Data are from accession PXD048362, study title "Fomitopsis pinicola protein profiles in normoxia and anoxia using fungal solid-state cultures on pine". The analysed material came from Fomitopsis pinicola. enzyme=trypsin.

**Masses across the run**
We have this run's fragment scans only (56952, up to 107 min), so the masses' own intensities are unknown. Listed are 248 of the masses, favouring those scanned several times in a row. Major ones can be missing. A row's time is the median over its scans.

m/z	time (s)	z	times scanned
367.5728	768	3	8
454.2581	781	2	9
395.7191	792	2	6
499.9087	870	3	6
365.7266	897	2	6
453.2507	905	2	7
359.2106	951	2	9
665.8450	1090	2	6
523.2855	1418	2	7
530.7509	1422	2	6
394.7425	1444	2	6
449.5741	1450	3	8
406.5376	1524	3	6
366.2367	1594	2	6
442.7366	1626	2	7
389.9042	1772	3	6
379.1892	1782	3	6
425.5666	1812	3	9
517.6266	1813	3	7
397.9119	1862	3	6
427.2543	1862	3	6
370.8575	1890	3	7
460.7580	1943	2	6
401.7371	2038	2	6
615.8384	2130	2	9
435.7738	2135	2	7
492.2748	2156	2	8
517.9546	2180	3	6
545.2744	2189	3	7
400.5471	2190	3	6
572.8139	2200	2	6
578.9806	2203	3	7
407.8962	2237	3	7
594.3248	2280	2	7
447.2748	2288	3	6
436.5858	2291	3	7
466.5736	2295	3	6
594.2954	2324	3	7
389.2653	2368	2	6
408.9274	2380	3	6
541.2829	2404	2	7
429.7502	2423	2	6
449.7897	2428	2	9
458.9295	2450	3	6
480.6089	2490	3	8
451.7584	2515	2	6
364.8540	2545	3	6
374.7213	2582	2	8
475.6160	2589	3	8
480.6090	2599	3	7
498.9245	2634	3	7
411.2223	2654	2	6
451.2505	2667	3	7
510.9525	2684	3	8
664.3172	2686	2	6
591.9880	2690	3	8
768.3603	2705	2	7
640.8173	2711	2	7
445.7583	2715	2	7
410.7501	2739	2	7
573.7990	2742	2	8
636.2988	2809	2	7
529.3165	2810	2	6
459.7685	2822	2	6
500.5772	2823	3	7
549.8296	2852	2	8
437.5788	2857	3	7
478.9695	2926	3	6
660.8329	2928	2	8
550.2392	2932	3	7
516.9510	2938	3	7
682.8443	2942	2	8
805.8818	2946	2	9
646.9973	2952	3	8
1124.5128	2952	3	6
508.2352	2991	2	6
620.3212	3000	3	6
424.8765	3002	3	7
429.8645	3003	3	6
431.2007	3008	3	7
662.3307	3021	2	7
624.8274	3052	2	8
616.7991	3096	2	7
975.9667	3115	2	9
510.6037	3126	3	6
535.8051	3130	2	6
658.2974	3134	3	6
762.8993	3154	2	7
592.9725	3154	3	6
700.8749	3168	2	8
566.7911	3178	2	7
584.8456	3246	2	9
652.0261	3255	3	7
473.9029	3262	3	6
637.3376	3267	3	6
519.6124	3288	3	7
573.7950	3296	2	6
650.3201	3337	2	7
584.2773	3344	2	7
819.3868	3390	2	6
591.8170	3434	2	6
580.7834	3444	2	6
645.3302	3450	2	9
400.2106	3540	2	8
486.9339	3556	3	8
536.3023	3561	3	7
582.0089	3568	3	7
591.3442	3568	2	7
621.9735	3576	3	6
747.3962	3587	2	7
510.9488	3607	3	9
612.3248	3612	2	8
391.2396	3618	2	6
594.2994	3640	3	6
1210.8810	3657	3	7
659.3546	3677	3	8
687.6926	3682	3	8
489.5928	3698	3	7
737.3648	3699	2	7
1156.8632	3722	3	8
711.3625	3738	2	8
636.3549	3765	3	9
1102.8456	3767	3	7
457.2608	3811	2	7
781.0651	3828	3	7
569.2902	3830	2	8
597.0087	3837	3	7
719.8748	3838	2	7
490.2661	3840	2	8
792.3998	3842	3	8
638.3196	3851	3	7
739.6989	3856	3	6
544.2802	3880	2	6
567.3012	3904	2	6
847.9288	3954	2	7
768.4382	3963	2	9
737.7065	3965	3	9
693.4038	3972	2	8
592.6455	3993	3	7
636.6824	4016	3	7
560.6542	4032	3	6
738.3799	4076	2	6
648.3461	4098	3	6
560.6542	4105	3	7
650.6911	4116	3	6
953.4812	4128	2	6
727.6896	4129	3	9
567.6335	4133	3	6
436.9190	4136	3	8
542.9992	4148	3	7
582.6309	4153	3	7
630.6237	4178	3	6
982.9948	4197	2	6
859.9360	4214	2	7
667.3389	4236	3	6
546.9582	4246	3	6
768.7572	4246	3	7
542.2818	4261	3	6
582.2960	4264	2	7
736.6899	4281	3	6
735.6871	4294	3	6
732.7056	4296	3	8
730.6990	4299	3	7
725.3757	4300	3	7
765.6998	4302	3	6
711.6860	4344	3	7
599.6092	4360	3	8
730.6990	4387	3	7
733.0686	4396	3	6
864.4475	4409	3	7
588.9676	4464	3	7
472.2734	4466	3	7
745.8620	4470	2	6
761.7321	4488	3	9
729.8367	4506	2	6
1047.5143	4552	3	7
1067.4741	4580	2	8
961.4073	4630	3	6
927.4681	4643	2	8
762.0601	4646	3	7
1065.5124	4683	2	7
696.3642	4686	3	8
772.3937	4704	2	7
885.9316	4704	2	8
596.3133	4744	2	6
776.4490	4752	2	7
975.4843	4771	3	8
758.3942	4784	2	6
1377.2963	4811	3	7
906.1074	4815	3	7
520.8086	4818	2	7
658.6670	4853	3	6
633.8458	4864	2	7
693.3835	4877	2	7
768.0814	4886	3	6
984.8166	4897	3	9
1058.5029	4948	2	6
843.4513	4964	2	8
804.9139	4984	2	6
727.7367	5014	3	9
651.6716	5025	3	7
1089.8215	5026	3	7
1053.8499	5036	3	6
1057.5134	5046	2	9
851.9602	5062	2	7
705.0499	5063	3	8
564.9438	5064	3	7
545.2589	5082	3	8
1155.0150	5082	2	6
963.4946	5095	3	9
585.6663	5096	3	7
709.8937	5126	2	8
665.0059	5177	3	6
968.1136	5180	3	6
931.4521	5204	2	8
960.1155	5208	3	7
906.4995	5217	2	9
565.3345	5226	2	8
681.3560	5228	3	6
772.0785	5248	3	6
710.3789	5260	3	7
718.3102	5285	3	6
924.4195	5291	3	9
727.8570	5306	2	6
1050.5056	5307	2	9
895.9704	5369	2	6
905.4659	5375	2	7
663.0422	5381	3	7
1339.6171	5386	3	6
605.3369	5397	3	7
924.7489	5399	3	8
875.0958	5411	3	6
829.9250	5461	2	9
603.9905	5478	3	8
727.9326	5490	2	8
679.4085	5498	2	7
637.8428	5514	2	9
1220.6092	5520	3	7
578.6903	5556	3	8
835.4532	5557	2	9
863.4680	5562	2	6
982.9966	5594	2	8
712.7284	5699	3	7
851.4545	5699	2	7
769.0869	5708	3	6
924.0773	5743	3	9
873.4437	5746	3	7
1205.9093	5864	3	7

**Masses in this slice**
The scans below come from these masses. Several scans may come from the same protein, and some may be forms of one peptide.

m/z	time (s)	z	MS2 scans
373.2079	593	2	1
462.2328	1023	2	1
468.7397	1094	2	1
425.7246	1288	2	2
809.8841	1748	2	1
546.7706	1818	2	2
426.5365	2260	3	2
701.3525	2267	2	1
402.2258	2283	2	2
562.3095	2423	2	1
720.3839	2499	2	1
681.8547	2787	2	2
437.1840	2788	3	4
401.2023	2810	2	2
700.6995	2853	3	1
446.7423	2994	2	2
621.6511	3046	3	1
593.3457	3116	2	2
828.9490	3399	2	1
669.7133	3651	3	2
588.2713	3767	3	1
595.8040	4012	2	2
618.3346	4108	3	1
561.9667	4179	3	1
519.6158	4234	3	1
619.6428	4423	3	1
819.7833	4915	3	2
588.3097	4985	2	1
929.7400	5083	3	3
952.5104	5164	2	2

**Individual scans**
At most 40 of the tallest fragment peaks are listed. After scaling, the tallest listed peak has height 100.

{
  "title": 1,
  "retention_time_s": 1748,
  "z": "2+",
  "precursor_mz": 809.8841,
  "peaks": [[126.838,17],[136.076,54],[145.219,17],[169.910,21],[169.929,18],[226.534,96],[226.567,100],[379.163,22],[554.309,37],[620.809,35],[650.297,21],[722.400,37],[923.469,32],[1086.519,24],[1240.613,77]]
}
Hits:
  GAYSPGYGGSPAPGPQR	0.90
Protein: WW domain-containing protein (FOMPIDRAFT_1035543, S8FPH6, Fomitopsis schrenkii)
Identified fragments: 1240.613 is y13, 136.076 is immonium Y, 554.309 is y5, 722.400 is y7, 620.809 is y13(2+), 923.469 is y10, 1086.519 is y11, 379.163 is b4

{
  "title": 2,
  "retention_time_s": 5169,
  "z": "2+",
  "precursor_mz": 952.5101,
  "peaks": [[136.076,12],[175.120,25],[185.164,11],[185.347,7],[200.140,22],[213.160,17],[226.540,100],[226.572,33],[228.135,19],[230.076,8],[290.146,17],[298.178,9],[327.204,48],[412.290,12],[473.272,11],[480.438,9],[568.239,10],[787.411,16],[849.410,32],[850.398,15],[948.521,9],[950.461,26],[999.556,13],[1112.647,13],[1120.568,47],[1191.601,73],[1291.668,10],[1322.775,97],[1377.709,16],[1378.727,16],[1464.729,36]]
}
Hits:
  VINISSVAGLTPIAYDDR	0.99
Protein: NAD-binding protein (FOMPIDRAFT_76463, S8FUQ4, Fomitopsis schrenkii)
Identified fragments: 1191.601 is y11, 327.204 is b3, 1120.568 is y10, 1464.729 is y14, 849.410 is y7, 950.461 is y8, 175.120 is y1, 200.140 is internal IN-CO, 228.135 is internal IN, 213.160 is b2, 290.146 is y2, 1377.709 is y13, 136.076 is immonium Y, 185.164 is a2, 568.239 is y4

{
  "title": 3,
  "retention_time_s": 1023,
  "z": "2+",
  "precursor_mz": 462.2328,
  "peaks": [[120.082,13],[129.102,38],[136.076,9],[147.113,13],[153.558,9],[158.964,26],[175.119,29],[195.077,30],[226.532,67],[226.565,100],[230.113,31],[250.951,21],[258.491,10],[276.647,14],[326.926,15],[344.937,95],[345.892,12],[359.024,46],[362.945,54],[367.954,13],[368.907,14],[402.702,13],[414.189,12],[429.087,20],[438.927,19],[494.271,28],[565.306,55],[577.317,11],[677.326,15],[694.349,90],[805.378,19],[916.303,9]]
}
Hits:
  TQEAATFR	0.98
Protein: AB hydrolase-1 domain-containing protein (FOMPIDRAFT_1170528, S8F3A6, Fomitopsis schrenkii)
Identified fragments: 694.349 is y6, 565.306 is y5, 230.113 is b2, 175.119 is y1, 494.271 is y4, 805.378 is y7-NH3, 677.326 is y6-NH3, 120.082 is immonium F, 402.702 is y7-H2O(2+)

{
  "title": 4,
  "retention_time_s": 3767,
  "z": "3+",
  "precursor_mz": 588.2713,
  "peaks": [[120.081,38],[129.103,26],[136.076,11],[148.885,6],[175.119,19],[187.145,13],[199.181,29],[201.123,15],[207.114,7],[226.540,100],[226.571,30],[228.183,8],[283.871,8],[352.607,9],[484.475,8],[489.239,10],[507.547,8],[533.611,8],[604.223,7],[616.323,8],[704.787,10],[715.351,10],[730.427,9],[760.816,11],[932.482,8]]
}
Hits: no confident match

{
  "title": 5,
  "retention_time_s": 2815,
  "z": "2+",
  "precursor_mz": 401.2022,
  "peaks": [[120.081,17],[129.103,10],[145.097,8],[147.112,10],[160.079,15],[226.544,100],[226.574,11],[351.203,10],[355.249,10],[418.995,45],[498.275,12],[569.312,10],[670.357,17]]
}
Hits:
  MTAFGFK	0.99
Protein: NAD-binding protein (FOMPIDRAFT_76463, S8FUQ4, Fomitopsis schrenkii)
Identified fragments: 120.081 is immonium F, 670.357 is y6, 498.275 is y4, 129.103 is y1-H2O, 569.312 is y5, 351.203 is y3, 147.112 is y1

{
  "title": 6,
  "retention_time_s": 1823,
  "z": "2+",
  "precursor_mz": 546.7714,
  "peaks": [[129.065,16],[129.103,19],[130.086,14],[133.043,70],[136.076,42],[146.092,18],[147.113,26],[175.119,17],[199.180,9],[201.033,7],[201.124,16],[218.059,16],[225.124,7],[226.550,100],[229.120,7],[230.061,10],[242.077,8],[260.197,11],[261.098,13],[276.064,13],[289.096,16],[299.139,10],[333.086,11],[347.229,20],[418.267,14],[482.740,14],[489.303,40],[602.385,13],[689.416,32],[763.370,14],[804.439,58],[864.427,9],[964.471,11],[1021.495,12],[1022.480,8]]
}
Hits:
  AGC[+57.0215]DSLAASIK	0.99
Protein: NAD-binding protein (FOMPIDRAFT_76463, S8FUQ4, Fomitopsis schrenkii)
Identified fragments: 133.043 is immonium C(cam), 804.439 is y8, 489.303 is y5, 689.416 is y7, 147.113 is y1, 347.229 is y3, 129.103 is y1-H2O, 289.096 is b3, 218.059 is internal GC[+57.0215], 129.065 is b2, 201.124 is internal SL, 418.267 is y4, 130.086 is y1-NH3, 482.740 is y9(2+), 602.385 is y6, 261.098 is a3, 276.064 is internal C[+57.0215]D, 1021.495 is y10, 260.197 is y2, 964.471 is y9, 333.086 is internal GC[+57.0215]D

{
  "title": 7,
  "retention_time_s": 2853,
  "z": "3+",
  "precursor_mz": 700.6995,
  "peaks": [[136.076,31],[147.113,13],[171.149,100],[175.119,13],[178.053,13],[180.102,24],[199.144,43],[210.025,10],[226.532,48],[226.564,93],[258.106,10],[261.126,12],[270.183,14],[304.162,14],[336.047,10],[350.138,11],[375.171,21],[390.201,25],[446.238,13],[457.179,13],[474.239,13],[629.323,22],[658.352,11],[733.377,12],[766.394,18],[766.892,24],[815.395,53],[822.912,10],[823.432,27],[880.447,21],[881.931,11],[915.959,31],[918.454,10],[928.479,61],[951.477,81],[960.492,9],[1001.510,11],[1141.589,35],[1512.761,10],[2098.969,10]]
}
Hits:
  VVAADISEERPTVTLEGGEK	0.90
Protein: FAD/NAD-binding domain-containing protein (FOMPIDRAFT_160749, S8EHJ1, Fomitopsis schrenkii)
Identified fragments: 171.149 is a2, 951.477 is y18(2+), 199.144 is b2, 915.959 is y17(2+), 390.201 is y4, 766.892 is y14(2+) iso1, 880.447 is y16(2+), 766.394 is y14(2+), 270.183 is b3, 147.113 is y1, 733.377 is y7, 658.352 is y12(2+), 822.912 is y15(2+)
Likely also present: IM[+15.9949]NVIGEPIDER [z=2] - 175.119 is y1, 261.126 is b2, 304.162 is y2, 375.171 is b3, 474.239 is b4, 815.395 is y7, 928.479 is y8, 1141.589 is y10

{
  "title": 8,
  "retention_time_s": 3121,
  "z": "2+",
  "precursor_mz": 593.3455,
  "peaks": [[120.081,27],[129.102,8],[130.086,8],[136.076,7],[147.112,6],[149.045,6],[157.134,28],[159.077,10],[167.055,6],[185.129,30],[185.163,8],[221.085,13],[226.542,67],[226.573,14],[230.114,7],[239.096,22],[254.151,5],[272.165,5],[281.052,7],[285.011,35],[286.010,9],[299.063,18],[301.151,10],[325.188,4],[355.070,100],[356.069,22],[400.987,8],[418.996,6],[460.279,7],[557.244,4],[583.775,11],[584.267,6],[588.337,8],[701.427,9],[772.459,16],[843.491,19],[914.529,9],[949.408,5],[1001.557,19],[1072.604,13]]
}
Hits:
  IASAAALQALEK	0.99
Protein: CCT-beta (DAEQUDRAFT_733229, A0A165L646, Daedalea quercina)
Identified fragments: 185.129 is b2, 157.134 is a2, 1001.557 is y10, 843.491 is y8, 772.459 is y7, 1072.604 is y11, 301.151 is internal ASAA, 701.427 is y6, 914.529 is y9, 129.102 is y1-H2O, 588.337 is y5, 130.086 is y1-NH3, 460.279 is y4, 230.114 is internal ASA, 147.112 is y1, 272.165 is b3, 254.151 is b3-H2O, 325.188 is b4-H2O

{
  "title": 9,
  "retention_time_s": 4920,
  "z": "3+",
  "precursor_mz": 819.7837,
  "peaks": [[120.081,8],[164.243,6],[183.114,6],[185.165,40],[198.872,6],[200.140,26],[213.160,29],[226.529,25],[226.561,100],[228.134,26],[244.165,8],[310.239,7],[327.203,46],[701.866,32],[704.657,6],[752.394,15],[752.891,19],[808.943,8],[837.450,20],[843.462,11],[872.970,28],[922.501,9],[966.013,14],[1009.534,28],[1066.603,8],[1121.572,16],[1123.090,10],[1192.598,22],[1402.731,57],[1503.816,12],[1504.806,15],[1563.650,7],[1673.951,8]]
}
Compared with scan 2, the neutral mass is about 553.32 Da heavier. The peaks in common include scan 2's b2 and b3. Shifted by that mass: scan 2's y2 to 843.462 (y8 here), y4 to 1121.572 (y10 here), y7 to 1402.731 (y13 here).
Hits:
  VINISSVAGLTPIAYDDRLTGGPK	0.99
Protein: NAD-binding protein (FOMPIDRAFT_76463, S8FUQ4, Fomitopsis schrenkii)
Identified fragments: 1402.731 is y13, 327.203 is b3, 185.165 is a2, 701.866 is y13(2+), 213.160 is b2, 872.970 is y17(2+), 1009.534 is y20(2+), 228.134 is internal IN, 200.140 is internal IN-CO, 1192.598 is y11, 837.450 is y16(2+), 752.891 is y14(2+) iso1, 1121.572 is y10, 752.394 is y14(2+), 966.013 is y19(2+), 843.462 is y8, 1123.090 is y22(2+), 922.501 is y18(2+), 244.165 is y2, 808.943 is y15(2+)

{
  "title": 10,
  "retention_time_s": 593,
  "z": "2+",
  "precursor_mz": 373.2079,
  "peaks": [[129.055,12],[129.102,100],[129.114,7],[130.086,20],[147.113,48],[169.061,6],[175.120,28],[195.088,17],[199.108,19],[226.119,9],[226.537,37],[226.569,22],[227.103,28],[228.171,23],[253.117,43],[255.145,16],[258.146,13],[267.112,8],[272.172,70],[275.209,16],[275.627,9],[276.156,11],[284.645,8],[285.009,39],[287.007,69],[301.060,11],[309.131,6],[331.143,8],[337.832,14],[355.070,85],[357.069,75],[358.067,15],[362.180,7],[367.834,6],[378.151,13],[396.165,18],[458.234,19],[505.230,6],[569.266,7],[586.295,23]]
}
Hits: none found

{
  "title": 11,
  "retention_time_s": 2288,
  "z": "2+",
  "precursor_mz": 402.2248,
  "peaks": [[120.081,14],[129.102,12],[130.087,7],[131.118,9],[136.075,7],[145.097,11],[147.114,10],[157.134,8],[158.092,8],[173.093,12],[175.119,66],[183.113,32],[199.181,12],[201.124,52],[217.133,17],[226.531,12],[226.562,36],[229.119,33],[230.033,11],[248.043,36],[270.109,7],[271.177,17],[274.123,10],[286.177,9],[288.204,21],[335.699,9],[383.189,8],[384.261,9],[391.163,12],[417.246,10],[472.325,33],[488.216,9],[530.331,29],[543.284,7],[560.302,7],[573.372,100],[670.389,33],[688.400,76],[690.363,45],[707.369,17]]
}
Hits: no peptide assigned

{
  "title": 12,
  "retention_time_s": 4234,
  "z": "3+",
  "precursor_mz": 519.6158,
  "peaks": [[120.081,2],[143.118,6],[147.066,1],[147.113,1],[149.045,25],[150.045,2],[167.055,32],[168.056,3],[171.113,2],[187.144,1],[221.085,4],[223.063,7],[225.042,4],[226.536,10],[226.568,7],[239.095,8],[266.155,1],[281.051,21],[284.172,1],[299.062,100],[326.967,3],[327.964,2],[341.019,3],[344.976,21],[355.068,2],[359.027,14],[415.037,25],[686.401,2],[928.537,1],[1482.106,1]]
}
Hits:
  GLLTDEELGFVVHK	0.90
Protein: MMS19 nucleotide excision repair protein (FOMPIDRAFT_1142982, S8EEL9, Fomitopsis schrenkii)
Identified fragments: 143.118 is a2, 686.401 is y6, 120.081 is immonium F, 171.113 is b2, 284.172 is y2, 147.113 is y1

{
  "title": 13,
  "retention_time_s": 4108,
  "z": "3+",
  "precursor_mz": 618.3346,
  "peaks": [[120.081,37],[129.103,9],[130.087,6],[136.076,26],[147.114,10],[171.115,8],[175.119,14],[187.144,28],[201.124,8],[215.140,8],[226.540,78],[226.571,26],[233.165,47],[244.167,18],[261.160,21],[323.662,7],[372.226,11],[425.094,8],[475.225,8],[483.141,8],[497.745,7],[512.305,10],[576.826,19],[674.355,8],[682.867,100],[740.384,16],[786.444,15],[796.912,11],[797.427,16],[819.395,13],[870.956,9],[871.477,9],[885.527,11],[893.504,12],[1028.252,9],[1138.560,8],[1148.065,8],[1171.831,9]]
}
Hits:
  LFLDPDELPNRGPTLR	0.90
Protein: MMS19 nucleotide excision repair protein (FOMPIDRAFT_1142982, S8EEL9, Fomitopsis schrenkii)
Identified fragments: 682.867 is y12(2+), 233.165 is a2, 120.081 is immonium F, 187.144 is internal TL-CO, 261.160 is b2, 576.826 is y10(2+), 740.384 is y13(2+), 175.119 is y1, 893.504 is y8-NH3, 796.912 is y14(2+), 372.226 is y3-NH3, 512.305 is y9(2+), 674.355 is y12-NH3(2+), 215.140 is internal TL

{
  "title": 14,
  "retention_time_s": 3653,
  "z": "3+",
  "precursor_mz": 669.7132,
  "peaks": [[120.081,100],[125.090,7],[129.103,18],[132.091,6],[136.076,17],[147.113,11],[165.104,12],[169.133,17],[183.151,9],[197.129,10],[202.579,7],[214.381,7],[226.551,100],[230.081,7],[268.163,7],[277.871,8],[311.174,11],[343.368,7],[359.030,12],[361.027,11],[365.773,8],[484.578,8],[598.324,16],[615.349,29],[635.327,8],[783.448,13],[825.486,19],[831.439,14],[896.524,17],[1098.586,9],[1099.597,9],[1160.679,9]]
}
Hits:
  RPELVSTLQSAPIPIGNSK	0.90
Protein: Cytoplasmic protein (FOMPIDRAFT_1044932, S8EN56, Fomitopsis schrenkii)
Identified fragments: 615.349 is y6, 825.486 is y8, 129.103 is y1-H2O, 896.524 is b8, 598.324 is y6-NH3, 147.113 is y1

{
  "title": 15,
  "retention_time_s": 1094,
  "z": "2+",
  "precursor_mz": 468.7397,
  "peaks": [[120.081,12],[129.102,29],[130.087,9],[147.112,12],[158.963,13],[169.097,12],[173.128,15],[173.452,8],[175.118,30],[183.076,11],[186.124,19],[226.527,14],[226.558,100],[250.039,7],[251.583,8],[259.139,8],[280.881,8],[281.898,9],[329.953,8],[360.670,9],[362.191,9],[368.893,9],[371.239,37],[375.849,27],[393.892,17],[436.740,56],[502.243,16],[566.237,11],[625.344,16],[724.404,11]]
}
Hits: no peptide assigned

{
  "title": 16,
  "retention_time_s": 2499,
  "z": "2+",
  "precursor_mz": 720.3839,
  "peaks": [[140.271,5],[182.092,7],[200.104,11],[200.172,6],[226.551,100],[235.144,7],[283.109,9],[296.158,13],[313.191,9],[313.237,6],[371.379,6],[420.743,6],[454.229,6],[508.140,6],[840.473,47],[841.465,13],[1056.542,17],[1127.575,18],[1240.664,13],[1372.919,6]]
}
Hits:
  QALASEPNNLNLR	0.90
Protein: RNA polymerase II-associated protein (FOMPIDRAFT_1057960, S8EHX0, Fomitopsis schrenkii)
Identified fragments: 840.473 is y7, 1127.575 is y10, 1056.542 is y9, 296.158 is b3-NH3, 1240.664 is y11, 200.104 is b2, 313.191 is b3, 182.092 is b2-H2O, 454.229 is b5-NH3, 420.743 is y7(2+)

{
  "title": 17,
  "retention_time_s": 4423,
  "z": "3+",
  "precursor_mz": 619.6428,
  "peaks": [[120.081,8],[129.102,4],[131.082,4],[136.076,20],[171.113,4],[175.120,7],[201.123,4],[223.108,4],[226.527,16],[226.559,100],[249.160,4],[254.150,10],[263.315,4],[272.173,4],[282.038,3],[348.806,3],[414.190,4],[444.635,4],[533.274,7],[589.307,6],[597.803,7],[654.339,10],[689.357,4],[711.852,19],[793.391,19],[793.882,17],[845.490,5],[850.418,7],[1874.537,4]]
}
Hits:
  GTLYDLEFLTDNSGRR	0.90
Protein: Saccharopine dehydrogenase [NAD(+), L-lysine-forming] (FOMPIDRAFT_1021910, S8G1M1, Fomitopsis schrenkii)
Identified fragments: 136.076 is immonium Y, 711.852 is y12(2+), 793.391 is y13(2+), 254.150 is b3-H2O, 654.339 is y11(2+), 120.081 is immonium F, 175.120 is y1, 597.803 is y10(2+), 533.274 is y9(2+), 589.307 is y5, 131.082 is a2

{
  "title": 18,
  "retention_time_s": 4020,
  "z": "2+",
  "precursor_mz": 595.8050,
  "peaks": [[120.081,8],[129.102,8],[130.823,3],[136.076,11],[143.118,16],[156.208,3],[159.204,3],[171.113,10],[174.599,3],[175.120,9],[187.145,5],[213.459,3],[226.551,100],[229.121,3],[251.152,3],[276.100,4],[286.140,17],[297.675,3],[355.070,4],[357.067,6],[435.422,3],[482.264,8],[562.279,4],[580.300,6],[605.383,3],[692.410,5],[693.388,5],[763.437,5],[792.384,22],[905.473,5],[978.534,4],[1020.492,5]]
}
Hits:
  GLDLPDYEIR	0.99
Protein: MMS19 nucleotide excision repair protein (FOMPIDRAFT_1142982, S8EEL9, Fomitopsis schrenkii)
Identified fragments: 792.384 is y6, 286.140 is b3, 143.118 is a2, 136.076 is immonium Y, 171.113 is b2, 175.120 is y1, 580.300 is y4, 905.473 is y7, 1020.492 is y8

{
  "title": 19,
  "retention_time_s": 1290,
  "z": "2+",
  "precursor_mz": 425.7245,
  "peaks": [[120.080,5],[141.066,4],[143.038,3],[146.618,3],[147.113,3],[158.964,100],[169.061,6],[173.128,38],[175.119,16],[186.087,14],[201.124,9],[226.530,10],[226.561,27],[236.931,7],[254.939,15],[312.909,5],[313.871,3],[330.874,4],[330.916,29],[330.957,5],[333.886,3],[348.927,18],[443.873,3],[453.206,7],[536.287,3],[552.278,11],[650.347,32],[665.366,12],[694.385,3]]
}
Hits:
  GQLVYDR	0.98
Protein: allantoinase (DAEQUDRAFT_747320, A0A165LRW4, Daedalea quercina)
Identified fragments: 175.119 is y1, 186.087 is b2, 665.366 is y5, 552.278 is y4, 453.206 is y3, 169.061 is b2-NH3

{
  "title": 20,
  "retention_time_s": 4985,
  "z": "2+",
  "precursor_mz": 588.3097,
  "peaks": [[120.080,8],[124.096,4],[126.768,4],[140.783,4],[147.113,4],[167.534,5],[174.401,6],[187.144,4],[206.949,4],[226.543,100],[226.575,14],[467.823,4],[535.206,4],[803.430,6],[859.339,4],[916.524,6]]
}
Hits:
  VC[+57.0215]LEDLWLK	0.90
Protein: IgA peptidase M64 (DAEQUDRAFT_669439, A0A165QL21, Daedalea quercina)
Identified fragments: 803.430 is y6, 916.524 is y7, 147.113 is y1

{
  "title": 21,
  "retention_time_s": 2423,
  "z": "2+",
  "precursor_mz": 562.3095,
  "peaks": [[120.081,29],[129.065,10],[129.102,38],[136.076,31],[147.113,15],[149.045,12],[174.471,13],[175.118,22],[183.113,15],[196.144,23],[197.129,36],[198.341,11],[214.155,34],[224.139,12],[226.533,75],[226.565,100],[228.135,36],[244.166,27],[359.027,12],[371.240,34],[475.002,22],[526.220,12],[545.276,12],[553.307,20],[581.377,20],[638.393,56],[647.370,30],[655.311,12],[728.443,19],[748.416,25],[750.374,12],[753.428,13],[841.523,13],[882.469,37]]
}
Hits:
  QIEDGPLPVR	0.99
Protein: Poly(A) polymerase (FOMPIDRAFT_1024493, S8E5W4, Fomitopsis schrenkii)
Identified fragments: 638.393 is y6, 882.469 is y8, 371.240 is y3, 214.155 is a2, 175.118 is y1, 581.377 is y5, 553.307 is parent-H2O(2+), 753.428 is y7, 526.220 is b5-NH3, 224.139 is b2-H2O

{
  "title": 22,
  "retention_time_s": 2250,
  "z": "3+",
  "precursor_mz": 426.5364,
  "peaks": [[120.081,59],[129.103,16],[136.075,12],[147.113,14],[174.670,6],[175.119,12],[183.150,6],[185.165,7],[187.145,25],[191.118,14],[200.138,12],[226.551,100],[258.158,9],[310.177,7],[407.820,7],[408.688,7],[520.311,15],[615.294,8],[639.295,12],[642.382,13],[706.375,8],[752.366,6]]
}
Hits: no confident match

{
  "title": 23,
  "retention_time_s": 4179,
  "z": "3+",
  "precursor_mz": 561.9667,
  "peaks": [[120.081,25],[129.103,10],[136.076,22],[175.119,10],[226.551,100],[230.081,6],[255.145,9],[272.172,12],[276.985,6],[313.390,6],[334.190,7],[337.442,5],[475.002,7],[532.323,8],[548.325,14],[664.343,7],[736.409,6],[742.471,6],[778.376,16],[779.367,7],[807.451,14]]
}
Hits:
  PVHVVFGAVDDYIPR	0.99
Protein: AB hydrolase-1 domain-containing protein (FOMPIDRAFT_1170528, S8F3A6, Fomitopsis schrenkii)
Identified fragments: 120.081 is immonium F, 136.076 is immonium Y, 778.376 is y6, 548.325 is y4, 807.451 is b8, 272.172 is y2, 175.119 is y1, 255.145 is y2-NH3, 532.323 is b5, 334.190 is b3, 736.409 is b7

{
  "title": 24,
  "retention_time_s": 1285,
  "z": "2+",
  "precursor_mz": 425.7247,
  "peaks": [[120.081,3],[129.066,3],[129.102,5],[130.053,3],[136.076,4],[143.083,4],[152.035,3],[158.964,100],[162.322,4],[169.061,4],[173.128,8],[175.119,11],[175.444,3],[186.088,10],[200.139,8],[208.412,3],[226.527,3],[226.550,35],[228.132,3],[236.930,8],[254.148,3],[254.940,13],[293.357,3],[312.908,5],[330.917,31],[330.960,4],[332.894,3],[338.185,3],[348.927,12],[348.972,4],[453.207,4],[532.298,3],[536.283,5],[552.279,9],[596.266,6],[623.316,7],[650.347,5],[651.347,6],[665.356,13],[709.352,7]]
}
The same precursor as scan 19 and at about the same time. Recurring here: scan 19's b2, y1, y3, y4 and y5.
Hits:
  GQLVYDR	0.90
Protein: allantoinase (DAEQUDRAFT_747320, A0A165LRW4, Daedalea quercina)
Identified fragments: 665.356 is y5, 175.119 is y1, 186.088 is b2, 552.279 is y4, 169.061 is b2-NH3, 453.207 is y3, 136.076 is immonium Y

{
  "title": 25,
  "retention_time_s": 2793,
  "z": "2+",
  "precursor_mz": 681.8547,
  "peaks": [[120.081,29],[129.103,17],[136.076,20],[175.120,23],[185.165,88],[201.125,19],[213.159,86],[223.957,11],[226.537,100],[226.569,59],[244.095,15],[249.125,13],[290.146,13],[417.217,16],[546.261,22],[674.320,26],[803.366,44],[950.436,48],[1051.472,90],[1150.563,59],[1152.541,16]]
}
Hits:
  LVVTFEQEGQGR	0.99
Protein: Phospholipid/glycerol acyltransferase domain-containing protein (FOMPIDRAFT_1058014, S8FSL2, Fomitopsis schrenkii)
Identified fragments: 1051.472 is y9, 185.165 is a2, 213.159 is b2, 1150.563 is y10, 950.436 is y8, 803.366 is y7, 120.081 is immonium F, 674.320 is y6, 175.120 is y1, 546.261 is y5, 201.125 is internal VT, 417.217 is y4, 249.125 is internal TF

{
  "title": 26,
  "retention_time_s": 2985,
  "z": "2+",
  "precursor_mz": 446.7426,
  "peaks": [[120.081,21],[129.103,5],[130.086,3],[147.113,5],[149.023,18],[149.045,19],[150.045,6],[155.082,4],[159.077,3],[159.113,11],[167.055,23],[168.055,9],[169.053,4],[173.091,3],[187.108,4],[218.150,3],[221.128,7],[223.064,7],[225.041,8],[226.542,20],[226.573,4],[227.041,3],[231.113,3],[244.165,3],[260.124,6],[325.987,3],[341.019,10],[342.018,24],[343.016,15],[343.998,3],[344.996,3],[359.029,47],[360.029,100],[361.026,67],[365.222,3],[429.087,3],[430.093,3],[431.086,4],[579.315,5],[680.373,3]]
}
Hits:
  EALDVFAK	0.90
Protein: RNA polymerase II-associated protein (FOMPIDRAFT_1057960, S8EHX0, Fomitopsis schrenkii)
Identified fragments: 120.081 is immonium F, 147.113 is y1, 129.103 is y1-H2O, 579.315 is y5, 130.086 is y1-NH3, 218.150 is y2, 173.091 is a2, 365.222 is y3

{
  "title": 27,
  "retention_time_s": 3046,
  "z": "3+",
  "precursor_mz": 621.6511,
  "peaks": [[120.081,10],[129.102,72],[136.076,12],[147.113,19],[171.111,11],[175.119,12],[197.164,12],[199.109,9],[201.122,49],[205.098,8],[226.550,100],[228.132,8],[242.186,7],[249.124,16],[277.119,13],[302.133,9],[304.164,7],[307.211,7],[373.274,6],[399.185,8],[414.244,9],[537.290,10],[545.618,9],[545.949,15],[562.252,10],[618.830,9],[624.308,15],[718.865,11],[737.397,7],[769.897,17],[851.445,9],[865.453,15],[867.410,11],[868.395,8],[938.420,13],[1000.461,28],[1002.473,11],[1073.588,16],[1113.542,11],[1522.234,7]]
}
Hits:
  DLPTAEYPDKTDGVTLK	0.90
Protein: AB hydrolase-1 domain-containing protein (FOMPIDRAFT_1170528, S8F3A6, Fomitopsis schrenkii)
Identified fragments: 129.102 is y1-H2O, 201.122 is a2, 147.113 is y1, 1073.588 is y10, 865.453 is y16-H2O(2+), 545.949 is y15(3+) iso1, 136.076 is immonium Y, 718.865 is y13(2+), 562.252 is internal PTAEY, 302.133 is internal TAE, 545.618 is y15(3+), 618.830 is y11(2+), 399.185 is internal PTAE, 242.186 is y2-H2O

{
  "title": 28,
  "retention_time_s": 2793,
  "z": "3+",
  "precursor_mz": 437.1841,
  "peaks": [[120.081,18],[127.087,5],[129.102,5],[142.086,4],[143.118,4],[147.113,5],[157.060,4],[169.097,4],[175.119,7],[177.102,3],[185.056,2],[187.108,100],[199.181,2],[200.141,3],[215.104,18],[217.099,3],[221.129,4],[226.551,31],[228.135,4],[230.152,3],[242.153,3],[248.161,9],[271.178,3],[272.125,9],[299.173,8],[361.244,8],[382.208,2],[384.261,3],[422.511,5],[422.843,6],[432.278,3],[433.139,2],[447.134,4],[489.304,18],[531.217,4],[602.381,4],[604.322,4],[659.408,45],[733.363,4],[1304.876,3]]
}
Hits: unassigned

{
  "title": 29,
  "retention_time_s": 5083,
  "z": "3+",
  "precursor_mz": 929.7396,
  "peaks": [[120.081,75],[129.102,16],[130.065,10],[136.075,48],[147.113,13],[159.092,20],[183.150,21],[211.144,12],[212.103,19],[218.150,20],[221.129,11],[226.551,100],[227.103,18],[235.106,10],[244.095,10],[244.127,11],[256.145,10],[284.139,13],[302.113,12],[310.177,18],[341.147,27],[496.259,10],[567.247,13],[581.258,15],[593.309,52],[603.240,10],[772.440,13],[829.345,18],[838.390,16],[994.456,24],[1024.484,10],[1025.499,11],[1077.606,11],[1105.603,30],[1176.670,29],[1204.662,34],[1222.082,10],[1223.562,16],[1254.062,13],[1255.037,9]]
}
Hits: unassigned

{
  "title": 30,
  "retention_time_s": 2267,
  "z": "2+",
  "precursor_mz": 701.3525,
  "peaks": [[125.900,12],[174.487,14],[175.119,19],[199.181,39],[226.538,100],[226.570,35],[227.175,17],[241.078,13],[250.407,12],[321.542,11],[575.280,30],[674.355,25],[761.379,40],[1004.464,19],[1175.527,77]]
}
Hits:
  ILGNNESVDDVAR	0.99
Protein: VWFA domain-containing protein (FOMPIDRAFT_1021480, S8FVH9, Fomitopsis schrenkii)
Identified fragments: 1175.527 is y11, 761.379 is y7, 199.181 is a2, 575.280 is y5, 175.119 is y1, 1004.464 is y9, 227.175 is b2

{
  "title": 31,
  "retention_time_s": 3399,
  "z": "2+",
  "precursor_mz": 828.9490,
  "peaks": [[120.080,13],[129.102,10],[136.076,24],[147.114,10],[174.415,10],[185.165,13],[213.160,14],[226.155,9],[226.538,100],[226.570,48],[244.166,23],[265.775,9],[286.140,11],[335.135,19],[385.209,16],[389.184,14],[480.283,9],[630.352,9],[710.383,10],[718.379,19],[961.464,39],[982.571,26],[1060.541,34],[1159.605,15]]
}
Hits:
  IVADVVVGADGVNSVSR	0.90
Protein: FAD/NAD-binding domain-containing protein (FOMPIDRAFT_160749, S8EHJ1, Fomitopsis schrenkii)
Identified fragments: 961.464 is y10, 1060.541 is y11, 718.379 is y7, 385.209 is internal VADV, 1159.605 is y12, 213.160 is b2, 185.165 is a2, 286.140 is internal VAD, 480.283 is b5-H2O

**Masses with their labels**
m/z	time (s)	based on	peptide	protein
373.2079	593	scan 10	not assigned	-
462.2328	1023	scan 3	TQEAATFR	AB hydrolase-1 domain-containing protein (S8F3A6)
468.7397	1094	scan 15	not assigned	-
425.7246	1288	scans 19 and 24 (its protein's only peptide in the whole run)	GQLVYDR	allantoinase (A0A165LRW4) (rests on one peptide)
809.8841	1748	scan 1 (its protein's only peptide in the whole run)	GAYSPGYGGSPAPGPQR	WW domain-containing protein (S8FPH6) (rests on one peptide)
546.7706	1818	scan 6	AGC[+57.0215]DSLAASIK	NAD-binding protein (S8FUQ4)
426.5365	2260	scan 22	not assigned	-
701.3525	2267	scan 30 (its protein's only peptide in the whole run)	ILGNNESVDDVAR	VWFA domain-containing protein (S8FVH9) (rests on one peptide)
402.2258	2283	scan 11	not assigned	-
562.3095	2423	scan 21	QIEDGPLPVR	Poly(A) polymerase (S8E5W4)
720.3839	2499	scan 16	QALASEPNNLNLR	RNA polymerase II-associated protein (S8EHX0)
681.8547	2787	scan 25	LVVTFEQEGQGR	Phospholipid/glycerol acyltransferase domain-containing protein (S8FSL2)
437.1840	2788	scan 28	not assigned	-
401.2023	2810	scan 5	MTAFGFK	NAD-binding protein (S8FUQ4)
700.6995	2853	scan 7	VVAADISEERPTVTLEGGEK	FAD/NAD-binding domain-containing protein (S8EHJ1)
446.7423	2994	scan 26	EALDVFAK	RNA polymerase II-associated protein (S8EHX0)
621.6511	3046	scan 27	DLPTAEYPDKTDGVTLK	AB hydrolase-1 domain-containing protein (S8F3A6)
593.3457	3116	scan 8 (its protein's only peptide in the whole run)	IASAAALQALEK	CCT-beta (A0A165L646) (rests on one peptide)
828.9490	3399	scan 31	IVADVVVGADGVNSVSR	FAD/NAD-binding domain-containing protein (S8EHJ1)
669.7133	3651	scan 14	RPELVSTLQSAPIPIGNSK	Cytoplasmic protein (S8EN56)
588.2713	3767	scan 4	not assigned	-
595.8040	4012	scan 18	GLDLPDYEIR	MMS19 nucleotide excision repair protein (S8EEL9)
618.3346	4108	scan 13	LFLDPDELPNRGPTLR	MMS19 nucleotide excision repair protein (S8EEL9)
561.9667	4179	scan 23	PVHVVFGAVDDYIPR	AB hydrolase-1 domain-containing protein (S8F3A6)
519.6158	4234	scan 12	GLLTDEELGFVVHK	MMS19 nucleotide excision repair protein (S8EEL9)
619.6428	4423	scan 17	GTLYDLEFLTDNSGRR	Saccharopine dehydrogenase [NAD(+), L-lysine-forming] (S8G1M1)
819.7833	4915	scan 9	VINISSVAGLTPIAYDDRLTGGPK	NAD-binding protein (S8FUQ4)
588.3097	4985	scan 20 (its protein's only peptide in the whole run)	VC[+57.0215]LEDLWLK	IgA peptidase M64 (A0A165QL21) (rests on one peptide)
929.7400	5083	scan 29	not assigned	-
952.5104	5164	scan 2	VINISSVAGLTPIAYDDR	NAD-binding protein (S8FUQ4)

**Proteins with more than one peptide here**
- Scans 2, 5, 6 and 9: 4 peptides of NAD-binding protein (FOMPIDRAFT_76463, S8FUQ4, Fomitopsis schrenkii). These scans cover residues 79-89, 152-175 and 218-224 of its 282 residues.
- Scans 3, 23 and 27: 3 peptides of AB hydrolase-1 domain-containing protein (FOMPIDRAFT_1170528, S8F3A6, Fomitopsis schrenkii). These scans cover residues 223-239, 243-250 and 272-286 of its 344 residues.
- Scans 7 and 31: 2 peptides of FAD/NAD-binding domain-containing protein (FOMPIDRAFT_160749, S8EHJ1, Fomitopsis schrenkii). These scans cover residues 146-182 of its 455 residues.
- Scans 12, 13 and 18: 3 peptides of MMS19 nucleotide excision repair protein (FOMPIDRAFT_1142982, S8EEL9, Fomitopsis schrenkii). These scans cover residues 388-403, 467-480 and 926-935 of its 1043 residues.
- Scans 16 and 26: 2 peptides of RNA polymerase II-associated protein (FOMPIDRAFT_1057960, S8EHX0, Fomitopsis schrenkii). These scans cover residues 617-629 and 750-757 of its 1154 residues.